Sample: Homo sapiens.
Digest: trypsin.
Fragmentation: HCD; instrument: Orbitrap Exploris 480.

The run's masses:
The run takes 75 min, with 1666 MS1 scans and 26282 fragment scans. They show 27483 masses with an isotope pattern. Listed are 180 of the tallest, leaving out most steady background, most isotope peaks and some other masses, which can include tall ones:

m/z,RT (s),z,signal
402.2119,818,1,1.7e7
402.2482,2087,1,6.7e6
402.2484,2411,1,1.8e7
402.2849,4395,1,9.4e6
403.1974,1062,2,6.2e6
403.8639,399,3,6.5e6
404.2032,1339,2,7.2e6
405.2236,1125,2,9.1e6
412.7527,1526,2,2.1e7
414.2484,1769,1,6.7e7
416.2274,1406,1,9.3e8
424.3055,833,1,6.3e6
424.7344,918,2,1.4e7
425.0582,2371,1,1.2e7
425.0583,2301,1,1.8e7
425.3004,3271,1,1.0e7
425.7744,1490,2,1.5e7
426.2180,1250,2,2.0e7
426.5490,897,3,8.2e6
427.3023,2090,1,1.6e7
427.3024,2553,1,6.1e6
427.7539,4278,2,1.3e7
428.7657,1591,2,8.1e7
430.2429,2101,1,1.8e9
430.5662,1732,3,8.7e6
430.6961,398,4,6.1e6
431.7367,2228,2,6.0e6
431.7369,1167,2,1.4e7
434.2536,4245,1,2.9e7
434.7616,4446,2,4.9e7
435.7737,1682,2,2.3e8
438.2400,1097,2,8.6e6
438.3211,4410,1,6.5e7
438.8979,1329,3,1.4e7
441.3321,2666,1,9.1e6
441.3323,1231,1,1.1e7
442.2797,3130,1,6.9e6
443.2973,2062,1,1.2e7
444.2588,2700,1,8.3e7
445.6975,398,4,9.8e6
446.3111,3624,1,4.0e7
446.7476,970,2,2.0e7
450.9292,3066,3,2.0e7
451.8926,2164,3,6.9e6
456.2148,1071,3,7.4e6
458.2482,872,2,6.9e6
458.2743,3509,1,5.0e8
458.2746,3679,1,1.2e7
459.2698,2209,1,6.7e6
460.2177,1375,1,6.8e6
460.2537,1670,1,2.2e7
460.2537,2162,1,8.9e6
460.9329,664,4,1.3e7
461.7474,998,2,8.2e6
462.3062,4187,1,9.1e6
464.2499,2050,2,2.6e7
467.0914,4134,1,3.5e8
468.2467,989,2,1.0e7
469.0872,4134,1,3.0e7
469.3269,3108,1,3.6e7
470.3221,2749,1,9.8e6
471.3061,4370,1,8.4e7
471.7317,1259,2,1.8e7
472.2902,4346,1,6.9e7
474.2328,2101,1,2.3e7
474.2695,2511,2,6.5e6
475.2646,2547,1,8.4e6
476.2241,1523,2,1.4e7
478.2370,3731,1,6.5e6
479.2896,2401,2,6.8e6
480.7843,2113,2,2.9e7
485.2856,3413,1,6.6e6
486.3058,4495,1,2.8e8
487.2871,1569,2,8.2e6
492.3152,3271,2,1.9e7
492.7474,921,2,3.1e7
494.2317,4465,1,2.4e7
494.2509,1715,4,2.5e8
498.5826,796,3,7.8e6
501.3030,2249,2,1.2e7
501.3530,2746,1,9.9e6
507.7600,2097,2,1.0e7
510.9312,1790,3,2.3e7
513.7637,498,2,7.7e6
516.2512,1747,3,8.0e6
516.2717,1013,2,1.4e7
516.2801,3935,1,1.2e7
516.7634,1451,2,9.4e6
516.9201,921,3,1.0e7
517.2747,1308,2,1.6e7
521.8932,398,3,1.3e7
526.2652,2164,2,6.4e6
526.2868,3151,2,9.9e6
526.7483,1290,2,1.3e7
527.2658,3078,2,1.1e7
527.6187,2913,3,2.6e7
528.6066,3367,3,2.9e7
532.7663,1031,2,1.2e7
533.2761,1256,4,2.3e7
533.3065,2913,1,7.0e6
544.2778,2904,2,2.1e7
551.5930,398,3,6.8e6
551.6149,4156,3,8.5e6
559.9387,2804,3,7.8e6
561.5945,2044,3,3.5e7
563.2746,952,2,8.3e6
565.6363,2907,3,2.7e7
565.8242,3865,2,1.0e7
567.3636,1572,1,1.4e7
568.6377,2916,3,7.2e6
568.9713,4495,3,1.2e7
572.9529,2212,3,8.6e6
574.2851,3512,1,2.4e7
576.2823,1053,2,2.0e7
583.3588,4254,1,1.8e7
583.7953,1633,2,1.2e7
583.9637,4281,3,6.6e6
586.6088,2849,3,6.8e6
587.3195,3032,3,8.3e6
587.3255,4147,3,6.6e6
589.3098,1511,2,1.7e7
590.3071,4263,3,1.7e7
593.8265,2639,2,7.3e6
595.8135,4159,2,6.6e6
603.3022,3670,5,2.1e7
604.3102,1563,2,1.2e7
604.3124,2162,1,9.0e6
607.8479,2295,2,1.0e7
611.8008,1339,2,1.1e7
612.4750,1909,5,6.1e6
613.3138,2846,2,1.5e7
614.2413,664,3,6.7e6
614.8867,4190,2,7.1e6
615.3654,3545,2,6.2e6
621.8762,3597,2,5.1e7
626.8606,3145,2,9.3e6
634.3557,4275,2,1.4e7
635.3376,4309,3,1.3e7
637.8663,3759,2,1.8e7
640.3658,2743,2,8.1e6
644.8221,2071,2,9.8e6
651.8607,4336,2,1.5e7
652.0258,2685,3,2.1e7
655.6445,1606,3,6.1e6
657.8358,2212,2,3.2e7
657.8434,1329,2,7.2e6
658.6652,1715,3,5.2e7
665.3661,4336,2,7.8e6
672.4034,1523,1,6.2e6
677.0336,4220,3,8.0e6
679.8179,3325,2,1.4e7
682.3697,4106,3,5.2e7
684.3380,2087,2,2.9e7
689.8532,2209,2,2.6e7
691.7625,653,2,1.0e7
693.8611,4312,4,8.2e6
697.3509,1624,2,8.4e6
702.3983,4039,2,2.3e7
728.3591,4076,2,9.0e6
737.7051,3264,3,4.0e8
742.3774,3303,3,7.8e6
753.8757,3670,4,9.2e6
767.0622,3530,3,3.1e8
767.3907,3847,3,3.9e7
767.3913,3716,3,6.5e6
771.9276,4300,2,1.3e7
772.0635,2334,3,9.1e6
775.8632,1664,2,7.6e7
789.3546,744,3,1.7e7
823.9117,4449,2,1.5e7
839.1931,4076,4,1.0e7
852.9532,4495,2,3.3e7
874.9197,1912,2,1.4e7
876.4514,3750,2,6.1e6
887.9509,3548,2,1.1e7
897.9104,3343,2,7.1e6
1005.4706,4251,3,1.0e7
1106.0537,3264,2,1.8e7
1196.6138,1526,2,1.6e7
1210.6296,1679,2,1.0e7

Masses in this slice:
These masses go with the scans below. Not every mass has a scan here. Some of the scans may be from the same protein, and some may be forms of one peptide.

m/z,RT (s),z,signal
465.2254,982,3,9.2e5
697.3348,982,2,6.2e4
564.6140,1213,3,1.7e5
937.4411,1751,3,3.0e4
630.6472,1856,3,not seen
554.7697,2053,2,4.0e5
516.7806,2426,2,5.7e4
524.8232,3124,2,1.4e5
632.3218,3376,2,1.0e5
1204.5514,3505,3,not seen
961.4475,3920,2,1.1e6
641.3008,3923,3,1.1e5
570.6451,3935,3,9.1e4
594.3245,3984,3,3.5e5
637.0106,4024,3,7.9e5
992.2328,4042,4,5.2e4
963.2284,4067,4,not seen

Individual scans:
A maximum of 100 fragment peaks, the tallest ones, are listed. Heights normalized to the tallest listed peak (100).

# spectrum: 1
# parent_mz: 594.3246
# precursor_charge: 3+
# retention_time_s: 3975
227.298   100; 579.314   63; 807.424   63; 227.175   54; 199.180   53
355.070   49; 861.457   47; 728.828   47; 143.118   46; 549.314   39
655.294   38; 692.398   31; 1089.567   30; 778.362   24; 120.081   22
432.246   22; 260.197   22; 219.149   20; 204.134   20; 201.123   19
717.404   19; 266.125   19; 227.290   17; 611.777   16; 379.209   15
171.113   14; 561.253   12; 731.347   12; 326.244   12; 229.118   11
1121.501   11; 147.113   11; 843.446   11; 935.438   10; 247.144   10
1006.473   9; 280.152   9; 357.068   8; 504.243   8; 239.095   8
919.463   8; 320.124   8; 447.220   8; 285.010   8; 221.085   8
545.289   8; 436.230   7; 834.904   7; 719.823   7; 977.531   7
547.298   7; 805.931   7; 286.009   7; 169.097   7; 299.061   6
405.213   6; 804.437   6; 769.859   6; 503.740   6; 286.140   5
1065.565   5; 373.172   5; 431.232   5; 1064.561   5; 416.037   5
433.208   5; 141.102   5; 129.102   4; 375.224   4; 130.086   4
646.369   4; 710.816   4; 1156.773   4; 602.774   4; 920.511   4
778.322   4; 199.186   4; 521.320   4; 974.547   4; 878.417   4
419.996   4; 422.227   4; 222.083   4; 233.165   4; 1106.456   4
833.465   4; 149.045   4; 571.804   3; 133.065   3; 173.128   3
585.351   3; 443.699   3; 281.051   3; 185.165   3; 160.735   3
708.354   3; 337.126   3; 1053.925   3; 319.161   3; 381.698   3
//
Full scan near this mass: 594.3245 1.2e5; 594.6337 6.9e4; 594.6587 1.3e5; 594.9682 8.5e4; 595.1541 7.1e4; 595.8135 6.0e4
Interpretation: AVGAHLPASGLDIFGDLK
Reliability: 99%
Source protein: Signal peptidase complex catalytic subunit SEC11C (SEC11C, Q9BY50)
Peak labels: F immonium = 120.08, y1-H2O = 129.10, y1-NH3 = 130.09, a2 = 143.12, y1 = 147.11, b2 = 171.11, y2 = 260.20, int(GAH) = 266.13, int(GLD) = 286.14, int(FGD) = 320.12, int(SGLD) = 373.17, y3 = 375.22, int(GAHL) = 379.21, b10-H2O++ = 422.23, b10++ = 431.23, y4 = 432.25, int(DIFG) = 433.21, b5 = 436.23, a6 = 521.32, b12++ = 545.29, b6 = 549.31, y5 = 579.31, b7 = 646.37, y6 = 692.40, b8 = 717.40, b9 = 804.44, y16++ = 805.93, y7 = 807.42, a10 = 833.47, b10-H2O = 843.45, b10 = 861.46, y8 = 920.51, b11 = 974.55, y9 = 977.53, y10 = 1064.56, y10 M+1 = 1065.57, b12 = 1089.57

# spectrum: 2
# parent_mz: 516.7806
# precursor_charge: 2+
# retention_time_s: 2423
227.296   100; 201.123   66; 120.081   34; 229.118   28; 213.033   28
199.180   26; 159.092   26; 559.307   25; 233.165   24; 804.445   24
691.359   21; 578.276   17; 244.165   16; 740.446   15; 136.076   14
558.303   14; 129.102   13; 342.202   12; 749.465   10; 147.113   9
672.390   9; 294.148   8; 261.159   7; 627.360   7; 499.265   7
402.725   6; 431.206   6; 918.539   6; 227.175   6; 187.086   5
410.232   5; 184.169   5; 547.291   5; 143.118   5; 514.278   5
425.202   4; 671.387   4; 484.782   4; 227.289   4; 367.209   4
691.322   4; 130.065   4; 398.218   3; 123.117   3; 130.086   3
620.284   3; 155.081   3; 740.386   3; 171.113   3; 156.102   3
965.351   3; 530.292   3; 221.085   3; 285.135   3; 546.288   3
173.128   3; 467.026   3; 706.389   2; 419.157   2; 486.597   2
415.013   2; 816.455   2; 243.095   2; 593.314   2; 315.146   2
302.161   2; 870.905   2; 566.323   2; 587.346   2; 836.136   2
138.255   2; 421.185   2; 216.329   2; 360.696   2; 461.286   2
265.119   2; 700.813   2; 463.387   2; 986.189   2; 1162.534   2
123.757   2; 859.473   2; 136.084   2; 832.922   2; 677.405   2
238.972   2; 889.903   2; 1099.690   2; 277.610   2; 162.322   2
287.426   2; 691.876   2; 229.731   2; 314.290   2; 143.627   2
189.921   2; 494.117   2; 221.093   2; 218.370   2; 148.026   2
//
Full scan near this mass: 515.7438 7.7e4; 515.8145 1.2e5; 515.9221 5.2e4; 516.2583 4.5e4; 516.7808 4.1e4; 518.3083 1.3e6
Interpretation: DILLFHM(ox)K
Reliability: 99%
Source protein: Collagen alpha-2(VI) chain (COL6A2, P12110)
Peak labels: F immonium = 120.08, y1-H2O = 129.10, y1-NH3 = 130.09, y1 = 147.11, a2 = 201.12, b2 = 229.12, y2 = 294.15, b3 = 342.20, y3-CH4SO = 367.21, int(LFH) = 398.22, y6++ = 402.73, y3 = 431.21, precursor-CH4SO++ = 484.78, y4-CH4SO = 514.28, y4 = 578.28, y5-CH4SO = 627.36, y5 = 691.36, y6-CH4SO = 740.45, y6 = 804.45

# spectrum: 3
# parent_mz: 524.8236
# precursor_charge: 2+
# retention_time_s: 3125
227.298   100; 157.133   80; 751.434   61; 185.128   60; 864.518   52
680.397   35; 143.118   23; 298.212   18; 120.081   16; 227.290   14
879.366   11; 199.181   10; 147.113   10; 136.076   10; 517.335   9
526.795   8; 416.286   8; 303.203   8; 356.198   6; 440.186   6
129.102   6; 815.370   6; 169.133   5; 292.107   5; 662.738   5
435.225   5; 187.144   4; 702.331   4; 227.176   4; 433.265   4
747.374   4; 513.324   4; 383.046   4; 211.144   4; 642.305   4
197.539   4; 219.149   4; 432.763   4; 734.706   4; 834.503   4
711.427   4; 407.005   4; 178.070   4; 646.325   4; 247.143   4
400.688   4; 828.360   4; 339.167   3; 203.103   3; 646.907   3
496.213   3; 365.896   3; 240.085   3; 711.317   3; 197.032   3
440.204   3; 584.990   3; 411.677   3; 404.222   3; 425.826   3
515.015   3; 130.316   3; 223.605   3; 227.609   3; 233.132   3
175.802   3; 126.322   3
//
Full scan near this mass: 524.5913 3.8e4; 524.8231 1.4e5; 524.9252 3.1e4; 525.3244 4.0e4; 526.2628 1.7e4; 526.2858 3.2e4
Interpretation: ALLAYTLGVK
Reliability: 99%
Source protein: Elongation factor 1-alpha 1 (EEF1A1, P68104) (or a close relative)
Peak labels: y1-H2O = 129.10, Y immonium = 136.08, y1 = 147.11, a2 = 157.13, b2 = 185.13, int(LL-CO) = 199.18, int(LL) = 227.18, b3 = 298.21, y3 = 303.20, y4 = 416.29, y8++ = 432.76, y8++ M+1 = 433.27, int(YTLG) = 435.23, y5 = 517.34, y6 = 680.40, y7 = 751.43, y8 = 864.52

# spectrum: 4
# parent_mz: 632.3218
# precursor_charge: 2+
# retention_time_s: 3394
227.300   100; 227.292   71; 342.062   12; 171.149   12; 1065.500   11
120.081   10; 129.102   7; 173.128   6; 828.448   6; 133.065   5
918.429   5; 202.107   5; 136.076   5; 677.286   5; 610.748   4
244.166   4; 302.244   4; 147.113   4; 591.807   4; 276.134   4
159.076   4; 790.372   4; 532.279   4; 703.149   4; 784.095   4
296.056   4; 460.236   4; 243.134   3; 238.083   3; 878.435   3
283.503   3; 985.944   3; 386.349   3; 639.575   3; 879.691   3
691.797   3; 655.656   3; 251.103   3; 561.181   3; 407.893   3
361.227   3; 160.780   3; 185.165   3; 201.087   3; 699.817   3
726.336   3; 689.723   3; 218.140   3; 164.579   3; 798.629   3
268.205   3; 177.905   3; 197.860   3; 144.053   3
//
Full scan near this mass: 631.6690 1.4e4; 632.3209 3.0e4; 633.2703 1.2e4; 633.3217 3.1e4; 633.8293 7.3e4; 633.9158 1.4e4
Interpretation: VVFQIWDNDK
Reliability: 90%
Source protein: Dysferlin (DYSF, O75923)
Peak labels: F immonium = 120.08, y1-H2O = 129.10, y1 = 147.11, a2 = 171.15, y5 = 677.29, y6 = 790.37, y7 = 918.43, y8 = 1065.50

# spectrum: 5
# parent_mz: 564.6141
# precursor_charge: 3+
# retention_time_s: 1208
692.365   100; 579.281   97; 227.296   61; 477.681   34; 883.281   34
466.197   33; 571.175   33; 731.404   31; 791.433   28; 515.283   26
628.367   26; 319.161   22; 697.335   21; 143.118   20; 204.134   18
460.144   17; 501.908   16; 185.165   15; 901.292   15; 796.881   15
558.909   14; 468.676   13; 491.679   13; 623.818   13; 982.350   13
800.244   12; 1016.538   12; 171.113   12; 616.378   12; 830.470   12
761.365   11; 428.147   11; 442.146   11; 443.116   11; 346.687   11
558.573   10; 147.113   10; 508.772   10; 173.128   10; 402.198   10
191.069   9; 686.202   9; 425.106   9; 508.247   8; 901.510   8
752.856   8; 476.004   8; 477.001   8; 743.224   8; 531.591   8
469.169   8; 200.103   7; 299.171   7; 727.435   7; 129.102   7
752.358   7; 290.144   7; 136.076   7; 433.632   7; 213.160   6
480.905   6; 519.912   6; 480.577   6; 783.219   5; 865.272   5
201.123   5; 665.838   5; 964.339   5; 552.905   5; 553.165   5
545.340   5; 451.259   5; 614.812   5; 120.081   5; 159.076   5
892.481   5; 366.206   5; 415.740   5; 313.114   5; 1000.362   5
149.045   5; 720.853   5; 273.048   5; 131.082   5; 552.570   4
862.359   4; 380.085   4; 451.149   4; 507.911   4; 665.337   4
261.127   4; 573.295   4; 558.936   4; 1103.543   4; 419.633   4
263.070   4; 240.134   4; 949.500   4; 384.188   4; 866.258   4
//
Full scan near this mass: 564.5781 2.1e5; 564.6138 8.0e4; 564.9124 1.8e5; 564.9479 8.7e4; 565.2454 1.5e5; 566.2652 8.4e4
Interpretation: VAQM(ox)TEDAVDAERLK
Reliability: 99%
Source protein: Complement C3 (C3, P01024)
Peak labels: y1-H2O = 129.10, a2 = 143.12, y1 = 147.11, b2 = 171.11, b3 = 299.17, y6++ = 366.21, y7++ = 415.74, y8++ = 451.26, y13+++ = 507.91, y9++ = 508.77, y14+++ = 531.59, y4 = 545.34, precursor-NH3+++ = 558.94, y10++ = 573.30, y11-H2O++ = 614.81, y5 = 616.38, y11++ = 623.82, y12-CH4SO++ = 665.34, y12-CH4SO++ M+1 = 665.84, y12++ = 697.34, y6 = 731.40, y13-H2O++ = 752.36, y13-NH3++ = 752.86, y13++ = 761.37, y14++ = 796.88, y7 = 830.47, b8 = 862.36, y8 = 901.51, y9 = 1016.54

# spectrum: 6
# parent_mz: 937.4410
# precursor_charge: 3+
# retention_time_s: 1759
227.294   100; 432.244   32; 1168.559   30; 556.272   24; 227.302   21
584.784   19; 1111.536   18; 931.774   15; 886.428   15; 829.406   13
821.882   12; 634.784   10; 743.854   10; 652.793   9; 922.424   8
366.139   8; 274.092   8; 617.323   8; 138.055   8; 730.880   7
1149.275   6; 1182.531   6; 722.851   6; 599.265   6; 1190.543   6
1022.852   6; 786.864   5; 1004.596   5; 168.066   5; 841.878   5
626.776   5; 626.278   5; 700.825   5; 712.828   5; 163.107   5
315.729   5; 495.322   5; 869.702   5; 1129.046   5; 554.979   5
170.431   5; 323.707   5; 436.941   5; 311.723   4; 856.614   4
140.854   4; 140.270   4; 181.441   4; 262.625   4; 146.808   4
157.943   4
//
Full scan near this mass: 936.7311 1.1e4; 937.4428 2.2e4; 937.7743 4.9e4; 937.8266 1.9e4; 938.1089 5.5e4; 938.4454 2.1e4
Interpretation: GNP(ox)GSRGENGPTGAVGFAGPQGP(ox)DGQP(ox)GVK
Reliability: 30%
Source protein: Collagen alpha-2(V) chain (COL5A2, P05997), if the peptide is right
Peak labels: y11++ = 556.27, y12++ = 584.78, b13++ = 599.27, b14++ = 634.78, b16++ = 712.83, b18++ = 821.88, y8 = 829.41, b19-NH3++ = 841.88, y9 = 886.43, precursor-NH3+++ = 931.77, y11 = 1111.54, y12 = 1168.56

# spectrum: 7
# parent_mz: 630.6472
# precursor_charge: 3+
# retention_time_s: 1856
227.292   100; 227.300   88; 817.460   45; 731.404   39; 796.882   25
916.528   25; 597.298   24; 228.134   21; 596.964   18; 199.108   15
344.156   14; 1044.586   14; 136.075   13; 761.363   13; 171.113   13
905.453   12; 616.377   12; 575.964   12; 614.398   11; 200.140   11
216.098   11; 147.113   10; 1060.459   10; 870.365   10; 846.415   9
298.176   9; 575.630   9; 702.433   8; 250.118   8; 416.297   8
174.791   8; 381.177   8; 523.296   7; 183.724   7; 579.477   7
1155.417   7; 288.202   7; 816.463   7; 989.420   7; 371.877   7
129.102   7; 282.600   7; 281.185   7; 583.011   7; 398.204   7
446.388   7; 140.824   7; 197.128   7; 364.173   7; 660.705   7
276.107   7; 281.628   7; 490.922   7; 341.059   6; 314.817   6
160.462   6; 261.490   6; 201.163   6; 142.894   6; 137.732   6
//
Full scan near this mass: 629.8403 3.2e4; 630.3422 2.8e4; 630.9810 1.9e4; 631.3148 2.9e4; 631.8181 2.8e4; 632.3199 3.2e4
Against scan 5, the neutral mass is about 198.10 Da heavier. The peaks in common include that scan's y1, y5, y6, y13++ and y14++. Moved by the same mass: that scan's b8 to 1060.46 (b10 here).
Interpretation: TPVAQM(ox)TEDAVDAERLK
Reliability: 99%
Source protein: Complement C3 (C3, P01024)
Peak labels: y1-H2O = 129.10, y1 = 147.11, a2 = 171.11, b2 = 199.11, y3-NH3++ = 200.14, b3 = 298.18, y3 = 416.30, y16+++ = 596.96, y16+++ M+1 = 597.30, y5 = 616.38, y6 = 731.40, y13++ = 761.36, y14++ = 796.88, y15++ = 846.42, b9 = 989.42, b10 = 1060.46

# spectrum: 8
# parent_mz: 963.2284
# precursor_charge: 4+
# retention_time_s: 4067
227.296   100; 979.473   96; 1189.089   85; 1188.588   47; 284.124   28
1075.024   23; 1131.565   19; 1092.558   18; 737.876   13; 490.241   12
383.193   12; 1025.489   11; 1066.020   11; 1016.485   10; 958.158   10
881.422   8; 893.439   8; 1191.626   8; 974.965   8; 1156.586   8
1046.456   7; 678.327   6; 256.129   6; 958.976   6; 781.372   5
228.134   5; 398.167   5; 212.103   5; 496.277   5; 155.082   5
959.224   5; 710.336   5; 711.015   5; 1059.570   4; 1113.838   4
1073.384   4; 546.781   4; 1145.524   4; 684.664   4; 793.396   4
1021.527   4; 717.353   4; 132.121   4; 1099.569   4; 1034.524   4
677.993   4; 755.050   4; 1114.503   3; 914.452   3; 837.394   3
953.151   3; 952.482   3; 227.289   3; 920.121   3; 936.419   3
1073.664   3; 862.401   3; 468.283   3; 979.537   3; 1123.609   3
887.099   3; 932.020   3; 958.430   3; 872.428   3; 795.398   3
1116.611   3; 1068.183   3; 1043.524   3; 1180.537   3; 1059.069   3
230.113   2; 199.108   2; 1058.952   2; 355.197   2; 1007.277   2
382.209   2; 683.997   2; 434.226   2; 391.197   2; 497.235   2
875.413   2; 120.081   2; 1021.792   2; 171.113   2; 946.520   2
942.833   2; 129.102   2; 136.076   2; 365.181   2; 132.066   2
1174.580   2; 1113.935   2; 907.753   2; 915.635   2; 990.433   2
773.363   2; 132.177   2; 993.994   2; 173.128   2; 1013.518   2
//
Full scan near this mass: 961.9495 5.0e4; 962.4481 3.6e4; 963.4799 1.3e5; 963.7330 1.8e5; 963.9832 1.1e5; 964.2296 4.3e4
Interpretation: LGTIRPSSSVM(ox)NM(ox)HEIYTVLNPGEVLPTAFEASEK
Reliability: 90%
Source protein: Tubulointerstitial nephritis antigen-like (TINAGL1, Q9GZM7)
Peak labels: F immonium = 120.08, y1-H2O = 129.10, Y immonium = 136.08, int(PG) = 155.08, b2 = 171.11, int(PT) = 199.11, int(NP) = 212.10, int(LN) = 228.13, int(PGE) = 284.12, int(LNPG) = 382.21, int(PGEV) = 383.19, int(NPGE) = 398.17, y4 = 434.23, y9++ = 490.24, int(PGEVL) = 496.28, y10++ = 546.78, b18+++ = 684.00, y6 = 710.34, y14++ = 737.88, y7 = 781.37, b24+++ = 887.10, b16++ = 893.44, b25+++ = 920.12, precursor-NH3++++ = 958.98, precursor-NH3++++ M+1 = 959.22, b17++ = 974.97, y9 = 979.47, b18-H2O++ = 1016.49, b18++ = 1025.49, b19-H2O++ = 1066.02, b19++ = 1075.02, y10 = 1092.56, b20++ = 1131.57, b21++ = 1188.59, b21++ M+1 = 1189.09, y11 = 1191.63

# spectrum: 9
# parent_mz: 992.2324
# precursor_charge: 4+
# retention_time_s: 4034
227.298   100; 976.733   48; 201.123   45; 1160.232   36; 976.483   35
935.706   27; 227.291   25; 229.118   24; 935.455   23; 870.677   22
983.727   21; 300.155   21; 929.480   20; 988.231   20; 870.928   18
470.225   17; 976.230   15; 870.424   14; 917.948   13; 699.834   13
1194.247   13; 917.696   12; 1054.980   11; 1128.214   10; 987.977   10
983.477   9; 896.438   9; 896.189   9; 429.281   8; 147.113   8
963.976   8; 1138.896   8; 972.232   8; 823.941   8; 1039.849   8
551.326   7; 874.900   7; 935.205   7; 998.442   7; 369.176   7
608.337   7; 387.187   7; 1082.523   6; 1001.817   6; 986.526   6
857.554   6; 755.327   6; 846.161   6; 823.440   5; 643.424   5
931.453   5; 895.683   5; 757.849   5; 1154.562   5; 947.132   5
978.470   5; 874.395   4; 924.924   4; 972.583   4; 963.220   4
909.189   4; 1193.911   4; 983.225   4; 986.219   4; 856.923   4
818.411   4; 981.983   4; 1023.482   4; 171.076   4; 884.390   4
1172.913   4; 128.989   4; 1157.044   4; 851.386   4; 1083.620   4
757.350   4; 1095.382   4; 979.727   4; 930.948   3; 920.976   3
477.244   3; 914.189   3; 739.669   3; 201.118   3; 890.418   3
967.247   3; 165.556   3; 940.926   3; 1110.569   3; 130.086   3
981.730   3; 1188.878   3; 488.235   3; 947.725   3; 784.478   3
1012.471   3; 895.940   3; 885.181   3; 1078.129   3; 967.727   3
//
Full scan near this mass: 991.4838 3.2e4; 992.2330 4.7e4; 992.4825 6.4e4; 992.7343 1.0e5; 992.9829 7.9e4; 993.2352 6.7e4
Interpretation: DIASTPHELYRN(deam)DYATM(ox)LPDSTEIDQDTINRIIK
Reliability: 95%
Source protein: Collagen alpha-2(VI) chain (COL6A2, P12110)
Peak labels: y1-NH3 = 130.09, y1 = 147.11, a2 = 201.12, b2 = 229.12, b3 = 300.16, b4-H2O = 369.18, b4 = 387.19, y7++ = 429.28, b5-H2O = 470.23, int(PHEL) = 477.24, b5 = 488.24, y10++ = 608.34, y5 = 643.42, b12++ = 699.83, b13++ = 757.35, b13++ M+1 = 757.85, y21+++ = 818.41, y14++ = 823.44, y14++ M+1 = 823.94, b8 = 851.39, y7 = 857.55, b15++ = 874.40, b15++ M+1 = 874.90, y16-NH3++ = 920.98, b16++ = 924.92, y16++ = 929.48, y32++++ = 935.21, y32++++ M+1 = 935.46, y32++++ M+2 = 935.71, y24+++ = 947.13, y8 = 972.58, precursor-CH4SO++++ = 976.23, precursor-CH4SO++++ M+1 = 976.48, precursor-CH4SO++++ M+2 = 976.73, precursor-NH3++++ = 987.98, precursor-NH3++++ M+1 = 988.23, b17++ = 998.44, b18++ = 1054.98, y9-NH3 = 1083.62, y29+++ = 1160.23, y30+++ = 1193.91, y30+++ M+1 = 1194.25

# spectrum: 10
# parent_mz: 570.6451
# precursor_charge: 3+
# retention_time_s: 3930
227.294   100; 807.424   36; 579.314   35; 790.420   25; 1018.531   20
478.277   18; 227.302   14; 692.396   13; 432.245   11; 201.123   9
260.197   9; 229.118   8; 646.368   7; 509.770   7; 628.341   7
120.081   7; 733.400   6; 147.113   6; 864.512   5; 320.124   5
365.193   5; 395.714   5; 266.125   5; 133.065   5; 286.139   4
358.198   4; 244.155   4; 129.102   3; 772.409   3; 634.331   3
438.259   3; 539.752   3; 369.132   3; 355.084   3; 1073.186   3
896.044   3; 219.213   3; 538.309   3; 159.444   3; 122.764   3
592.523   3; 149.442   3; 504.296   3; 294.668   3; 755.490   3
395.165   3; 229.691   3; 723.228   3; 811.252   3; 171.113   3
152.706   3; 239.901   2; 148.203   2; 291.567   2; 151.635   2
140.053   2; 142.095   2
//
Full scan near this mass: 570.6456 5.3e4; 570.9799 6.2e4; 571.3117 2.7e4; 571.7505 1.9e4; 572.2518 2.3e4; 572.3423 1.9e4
Relative to scan 1, the neutral mass is about 71.04 Da lighter. The peaks in common include that scan's y1, y2, y4, y5, y6 and y7. Shifted by that mass: scan 1's b5 to 365.19 (b4 here), b6 to 478.28 (b5 here), b8 to 646.37 (b7 here), b9 to 733.40 (b8 here), b10 to 790.42 (b9 here).
Interpretation: VGAHLPASGLDIFGDLK
Reliability: 99%
Source protein: Signal peptidase complex catalytic subunit SEC11C (SEC11C, Q9BY50)
Peak labels: F immonium = 120.08, a2 = 129.10, y1 = 147.11, int(GL) = 171.11, int(LD-CO) = 201.12, int(LD) = 229.12, y2 = 260.20, int(GAH) = 266.13, int(GLD) = 286.14, int(FGD) = 320.12, y3-NH3 = 358.20, b4 = 365.19, b9++ = 395.71, y4 = 432.25, b5 = 478.28, b11++ = 509.77, y5 = 579.31, b7 = 646.37, y6 = 692.40, b8 = 733.40, b9-H2O = 772.41, b9 = 790.42, y7 = 807.42, b11 = 1018.53

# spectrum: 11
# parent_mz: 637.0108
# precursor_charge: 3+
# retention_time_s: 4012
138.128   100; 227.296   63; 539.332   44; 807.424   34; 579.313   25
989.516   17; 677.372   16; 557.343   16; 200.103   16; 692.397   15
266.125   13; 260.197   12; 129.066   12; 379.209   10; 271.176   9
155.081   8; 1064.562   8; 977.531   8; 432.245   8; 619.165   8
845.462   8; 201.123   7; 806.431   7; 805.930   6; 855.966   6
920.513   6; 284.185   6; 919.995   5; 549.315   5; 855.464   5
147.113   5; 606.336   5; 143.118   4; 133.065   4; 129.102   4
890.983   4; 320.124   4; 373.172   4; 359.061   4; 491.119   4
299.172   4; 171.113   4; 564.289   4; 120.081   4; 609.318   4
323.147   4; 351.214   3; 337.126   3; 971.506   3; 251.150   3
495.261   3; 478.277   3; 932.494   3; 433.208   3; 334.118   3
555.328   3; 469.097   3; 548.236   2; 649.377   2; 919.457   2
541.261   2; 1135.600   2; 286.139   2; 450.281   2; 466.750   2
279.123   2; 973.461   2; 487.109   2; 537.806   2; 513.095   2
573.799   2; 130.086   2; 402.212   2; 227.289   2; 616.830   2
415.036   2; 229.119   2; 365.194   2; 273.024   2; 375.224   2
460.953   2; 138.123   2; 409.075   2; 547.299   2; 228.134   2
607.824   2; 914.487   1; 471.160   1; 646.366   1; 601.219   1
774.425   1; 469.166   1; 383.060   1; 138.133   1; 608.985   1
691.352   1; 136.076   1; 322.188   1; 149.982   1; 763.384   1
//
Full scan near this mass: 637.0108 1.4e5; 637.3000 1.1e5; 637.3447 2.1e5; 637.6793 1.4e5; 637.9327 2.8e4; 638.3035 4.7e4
Against scan 1, this peptide measures about 128.06 Da heavier. Shared peaks include that scan's y4, y5, y6, y7, y8, y9, y10 and y16++. Moved by the same mass: scan 1's b2 to 299.17 (b4 here), b5 to 564.29 (b7 here), b6 to 677.37 (b8 here), b7 to 774.43 (b9 here), b8 to 845.46 (b10 here).
Interpretation: AGAVGAHLPASGLDIFGDLK
Reliability: 99%
Source protein: Signal peptidase complex catalytic subunit SEC11C (SEC11C, Q9BY50)
Peak labels: F immonium = 120.08, b2 = 129.07, y1-H2O = 129.10, y1-NH3 = 130.09, y1 = 147.11, b3 = 200.10, int(GAV) = 228.13, y2 = 260.20, int(GAH) = 266.13, a4 = 271.18, int(GLD) = 286.14, b4 = 299.17, int(FGD) = 320.12, int(AHL) = 322.19, int(VGAH) = 365.19, int(SGLD) = 373.17, y3 = 375.22, int(GAHL) = 379.21, y4 = 432.25, int(DIFG) = 433.21, b11++ = 466.75, b12++ = 495.26, int(PASGLD) = 541.26, b7 = 564.29, y5 = 579.31, y12-H2O++ = 607.82, b14++ = 609.32, y12++ = 616.83, a8 = 649.38, b8 = 677.37, y6 = 692.40, b9 = 774.43, y16++ = 805.93, y16++ M+1 = 806.43, y7 = 807.42, b10 = 845.46, y17++ = 855.46, y17++ M+1 = 855.97, y18++ = 890.98, b11-H2O = 914.49, y8 = 920.51, b11 = 932.49, b12-H2O = 971.51, y9 = 977.53, b12 = 989.52, y10 = 1064.56, y11 = 1135.60

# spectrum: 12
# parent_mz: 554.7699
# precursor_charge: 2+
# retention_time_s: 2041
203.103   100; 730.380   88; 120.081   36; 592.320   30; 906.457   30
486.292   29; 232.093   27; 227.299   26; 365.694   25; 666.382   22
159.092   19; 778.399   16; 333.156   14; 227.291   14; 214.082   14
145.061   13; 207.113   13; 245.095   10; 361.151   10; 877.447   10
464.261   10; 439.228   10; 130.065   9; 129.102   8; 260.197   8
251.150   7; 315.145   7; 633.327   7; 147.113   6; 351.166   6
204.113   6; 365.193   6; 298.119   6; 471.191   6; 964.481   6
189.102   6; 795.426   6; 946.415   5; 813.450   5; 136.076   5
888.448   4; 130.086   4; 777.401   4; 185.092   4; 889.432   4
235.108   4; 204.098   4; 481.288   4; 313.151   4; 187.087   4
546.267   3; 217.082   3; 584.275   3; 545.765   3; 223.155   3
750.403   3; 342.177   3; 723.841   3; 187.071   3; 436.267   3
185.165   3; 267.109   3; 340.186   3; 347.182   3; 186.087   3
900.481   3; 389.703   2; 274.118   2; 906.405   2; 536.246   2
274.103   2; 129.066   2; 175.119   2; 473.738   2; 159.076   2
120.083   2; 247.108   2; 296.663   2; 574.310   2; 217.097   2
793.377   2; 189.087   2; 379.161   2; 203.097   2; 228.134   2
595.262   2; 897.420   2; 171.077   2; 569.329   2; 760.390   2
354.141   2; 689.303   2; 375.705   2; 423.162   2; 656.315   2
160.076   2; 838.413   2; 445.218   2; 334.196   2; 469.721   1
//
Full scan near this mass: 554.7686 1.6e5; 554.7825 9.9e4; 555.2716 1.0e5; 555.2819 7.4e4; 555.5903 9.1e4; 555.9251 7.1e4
Interpretation: SGSFPM(ox)PELK
Reliability: 99%
Source protein: Integrin alpha-1 (ITGA1, P56199)
Peak labels: F immonium = 120.08, y1-H2O = 129.10, y1-NH3 = 130.09, b2 = 145.06, y1 = 147.11, a3 = 204.10, b3-H2O = 214.08, b3 = 232.09, y2 = 260.20, int(PEL) = 340.19, a4 = 351.17, b4-H2O = 361.15, y6++ = 365.69, b4 = 379.16, y7++ = 439.23, int(PM(ox)PE) = 471.19, y8-H2O++ = 473.74, y4 = 486.29, precursor-H2O++ = 545.77, precursor-H2O++ M+1 = 546.27, y5-CH4SO = 569.33, int(PM(ox)PEL) = 584.28, y5 = 633.33, y6-CH4SO = 666.38, y6 = 730.38, y7-CH4SO = 813.45, y7 = 877.45, y8-CH4SO = 900.48, y8 = 964.48

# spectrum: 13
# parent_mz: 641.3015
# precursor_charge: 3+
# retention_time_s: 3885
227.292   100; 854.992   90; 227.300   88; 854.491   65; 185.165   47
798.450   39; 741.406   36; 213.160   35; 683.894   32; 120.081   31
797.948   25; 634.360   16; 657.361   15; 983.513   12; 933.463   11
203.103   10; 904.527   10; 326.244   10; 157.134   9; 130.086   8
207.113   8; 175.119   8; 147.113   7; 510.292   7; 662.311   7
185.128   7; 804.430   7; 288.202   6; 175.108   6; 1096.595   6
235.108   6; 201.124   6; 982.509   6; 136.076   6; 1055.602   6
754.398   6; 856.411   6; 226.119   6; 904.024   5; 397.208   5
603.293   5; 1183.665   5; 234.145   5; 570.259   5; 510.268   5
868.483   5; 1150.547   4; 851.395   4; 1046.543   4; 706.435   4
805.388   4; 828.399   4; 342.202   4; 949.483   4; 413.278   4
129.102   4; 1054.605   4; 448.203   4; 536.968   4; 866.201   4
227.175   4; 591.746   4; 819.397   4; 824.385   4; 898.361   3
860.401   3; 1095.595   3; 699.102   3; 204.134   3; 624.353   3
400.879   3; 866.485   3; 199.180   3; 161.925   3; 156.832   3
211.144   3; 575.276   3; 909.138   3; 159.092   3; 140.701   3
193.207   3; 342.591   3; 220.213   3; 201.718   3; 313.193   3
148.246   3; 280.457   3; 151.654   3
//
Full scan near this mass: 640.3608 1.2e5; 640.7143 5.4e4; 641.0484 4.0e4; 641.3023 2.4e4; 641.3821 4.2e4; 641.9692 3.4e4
Interpretation: TTPPM(ox)LDSDGSFFLYSK
Reliability: 90%
Source protein: Immunoglobulin heavy constant gamma 2 (IGHG2, P01859) (or a close relative)
Peak labels: F immonium = 120.08, y1-H2O = 129.10, y1-NH3 = 130.09, Y immonium = 136.08, y1 = 147.11, a2 = 175.11, b2 = 203.10, y2 = 234.15, b4 = 397.21, y4 = 510.29, y5 = 657.36, y6 = 804.43, y15-CH4SO++ = 828.40, y15-H2O++ = 851.40, y15++ = 860.40, y10 = 1150.55

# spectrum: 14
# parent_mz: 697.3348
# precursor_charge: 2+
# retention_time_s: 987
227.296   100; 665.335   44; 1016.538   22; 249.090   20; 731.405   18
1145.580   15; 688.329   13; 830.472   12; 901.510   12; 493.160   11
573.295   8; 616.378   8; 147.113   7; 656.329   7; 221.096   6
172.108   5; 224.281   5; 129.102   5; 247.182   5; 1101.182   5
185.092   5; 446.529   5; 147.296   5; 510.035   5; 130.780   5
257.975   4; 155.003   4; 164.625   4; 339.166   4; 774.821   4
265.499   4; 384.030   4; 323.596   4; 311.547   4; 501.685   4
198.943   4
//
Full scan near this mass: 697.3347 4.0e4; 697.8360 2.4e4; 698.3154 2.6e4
Compared with scan 5, this peptide measures about 298.17 Da lighter. Shared peaks include scan 5's y1, y5, y6, y7, y8, y9 and y10++.
Interpretation: M(ox)TEDAVDAERLK
Reliability: 99%
Source protein: Complement C3 (C3, P01024)
Peak labels: y1-H2O = 129.10, y1 = 147.11, b2-CH4SO = 185.09, a2 = 221.10, b2 = 249.09, b4 = 493.16, y10++ = 573.30, y5 = 616.38, precursor-CH4SO++ = 665.34, precursor-H2O++ = 688.33, y6 = 731.41, y7 = 830.47, y8 = 901.51, y9 = 1016.54, y10 = 1145.58

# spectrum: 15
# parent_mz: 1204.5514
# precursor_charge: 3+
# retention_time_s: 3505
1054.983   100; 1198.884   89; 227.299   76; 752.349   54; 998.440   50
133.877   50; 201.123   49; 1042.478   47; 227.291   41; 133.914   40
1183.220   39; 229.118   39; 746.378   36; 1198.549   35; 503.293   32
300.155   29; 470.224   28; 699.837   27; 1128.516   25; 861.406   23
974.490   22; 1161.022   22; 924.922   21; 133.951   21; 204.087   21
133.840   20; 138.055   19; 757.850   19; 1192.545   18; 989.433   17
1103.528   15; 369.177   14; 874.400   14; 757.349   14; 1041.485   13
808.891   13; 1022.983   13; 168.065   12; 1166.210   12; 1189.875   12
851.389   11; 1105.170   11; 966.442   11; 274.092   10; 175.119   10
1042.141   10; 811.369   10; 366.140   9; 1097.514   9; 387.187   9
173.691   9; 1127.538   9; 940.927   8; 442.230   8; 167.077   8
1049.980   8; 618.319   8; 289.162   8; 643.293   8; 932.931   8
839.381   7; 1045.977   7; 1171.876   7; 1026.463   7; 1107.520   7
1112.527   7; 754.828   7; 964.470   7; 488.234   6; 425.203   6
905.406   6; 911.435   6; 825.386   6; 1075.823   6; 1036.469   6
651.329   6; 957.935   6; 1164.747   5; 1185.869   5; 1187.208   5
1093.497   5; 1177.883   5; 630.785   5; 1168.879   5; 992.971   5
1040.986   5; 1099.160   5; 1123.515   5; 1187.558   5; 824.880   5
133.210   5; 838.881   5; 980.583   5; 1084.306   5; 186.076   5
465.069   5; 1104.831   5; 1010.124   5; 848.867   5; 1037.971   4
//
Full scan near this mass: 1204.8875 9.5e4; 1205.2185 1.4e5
Compared with scan 9, the neutral mass is about 354.27 Da lighter. Shared peaks include scan 9's b5, b8, b12++, b13++, b15++, b16++, b17++ and b18++. Shifted by that mass, divided by the ion's charge: that scan's y5 to 289.16 (y2 here), y7 to 503.29 (y4 here), y8 to 618.32 (y5 here), y16++ to 752.35 (y13++ here).
Interpretation: DIASTPHELYRN(deam)DYATM(ox)LPDSTEIDQDTINR
Reliability: 90%
Source protein: Collagen alpha-2(VI) chain (COL6A2, P12110)
Peak labels: y1 = 175.12, a2 = 201.12, b2 = 229.12, y2 = 289.16, b3 = 300.16, b4-H2O = 369.18, b4 = 387.19, b5-H2O = 470.22, b5 = 488.23, y4 = 503.29, y5 = 618.32, int(PDSTEI) = 643.29, b12++ = 699.84, y6 = 746.38, y13++ = 752.35, b13++ = 757.35, b13++ M+1 = 757.85, y14++ = 808.89, b14++ = 838.88, b14++ M+1 = 839.38, b8 = 851.39, y7 = 861.41, b15++ = 874.40, b16++ = 924.92, y16++ = 932.93, b9 = 964.47, y8 = 974.49, b17-H2O++ = 989.43, b17++ = 998.44, y18-H2O++ = 1040.99, b18-H2O++ = 1045.98, y18++ = 1049.98, b18++ = 1054.98, y9 = 1103.53, y28+++ = 1104.83, y28+++ M+1 = 1105.17, b10 = 1127.54, y29+++ = 1128.52, b20++ = 1161.02, y30+++ = 1166.21, precursor-CH4SO+++ = 1183.22, y10-NH3 = 1187.56, precursor-H2O+++ = 1198.55, precursor-NH3+++ = 1198.88

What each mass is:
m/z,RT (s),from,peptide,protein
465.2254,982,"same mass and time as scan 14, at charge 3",M(ox)TEDAVDAERLK,C3
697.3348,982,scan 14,M(ox)TEDAVDAERLK,C3
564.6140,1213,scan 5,VAQM(ox)TEDAVDAERLK,C3
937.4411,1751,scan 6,GNP(ox)GSRGENGPTGAVGFAGPQGP(ox)DGQP(ox)GVK (only a guess),"COL5A2, if the peptide is right"
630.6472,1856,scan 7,TPVAQM(ox)TEDAVDAERLK,C3
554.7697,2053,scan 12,SGSFPM(ox)PELK,ITGA1
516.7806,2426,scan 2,DILLFHM(ox)K,COL6A2
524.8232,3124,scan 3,ALLAYTLGVK,EEF1A1 (or a close relative)
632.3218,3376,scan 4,VVFQIWDNDK,DYSF
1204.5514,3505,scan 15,DIASTPHELYRN(deam)DYATM(ox)LPDSTEIDQDTINR,COL6A2
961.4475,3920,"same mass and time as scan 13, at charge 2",TTPPM(ox)LDSDGSFFLYSK,IGHG2 (or a close relative)
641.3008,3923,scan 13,TTPPM(ox)LDSDGSFFLYSK,IGHG2 (or a close relative)
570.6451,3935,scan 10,VGAHLPASGLDIFGDLK,SEC11C
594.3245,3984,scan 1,AVGAHLPASGLDIFGDLK,SEC11C
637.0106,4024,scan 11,AGAVGAHLPASGLDIFGDLK,SEC11C
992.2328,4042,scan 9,DIASTPHELYRN(deam)DYATM(ox)LPDSTEIDQDTINRIIK,COL6A2
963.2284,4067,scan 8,LGTIRPSSSVM(ox)NM(ox)HEIYTVLNPGEVLPTAFEASEK,TINAGL1

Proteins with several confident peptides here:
- Scans 1, 10 and 11: 3 peptides of Signal peptidase complex catalytic subunit SEC11C (SEC11C, Q9BY50). These scans cover residues 4-23 of its 192 residues.
- Scans 2, 9 and 15: 3 peptides of Collagen alpha-2(VI) chain (COL6A2, P12110). These scans cover residues 64-71 and 203-236 of its 1019 residues.
- Scans 5, 7 and 14: 3 peptides of Complement C3 (C3, P01024). These scans cover residues 985-1001 of its 1663 residues.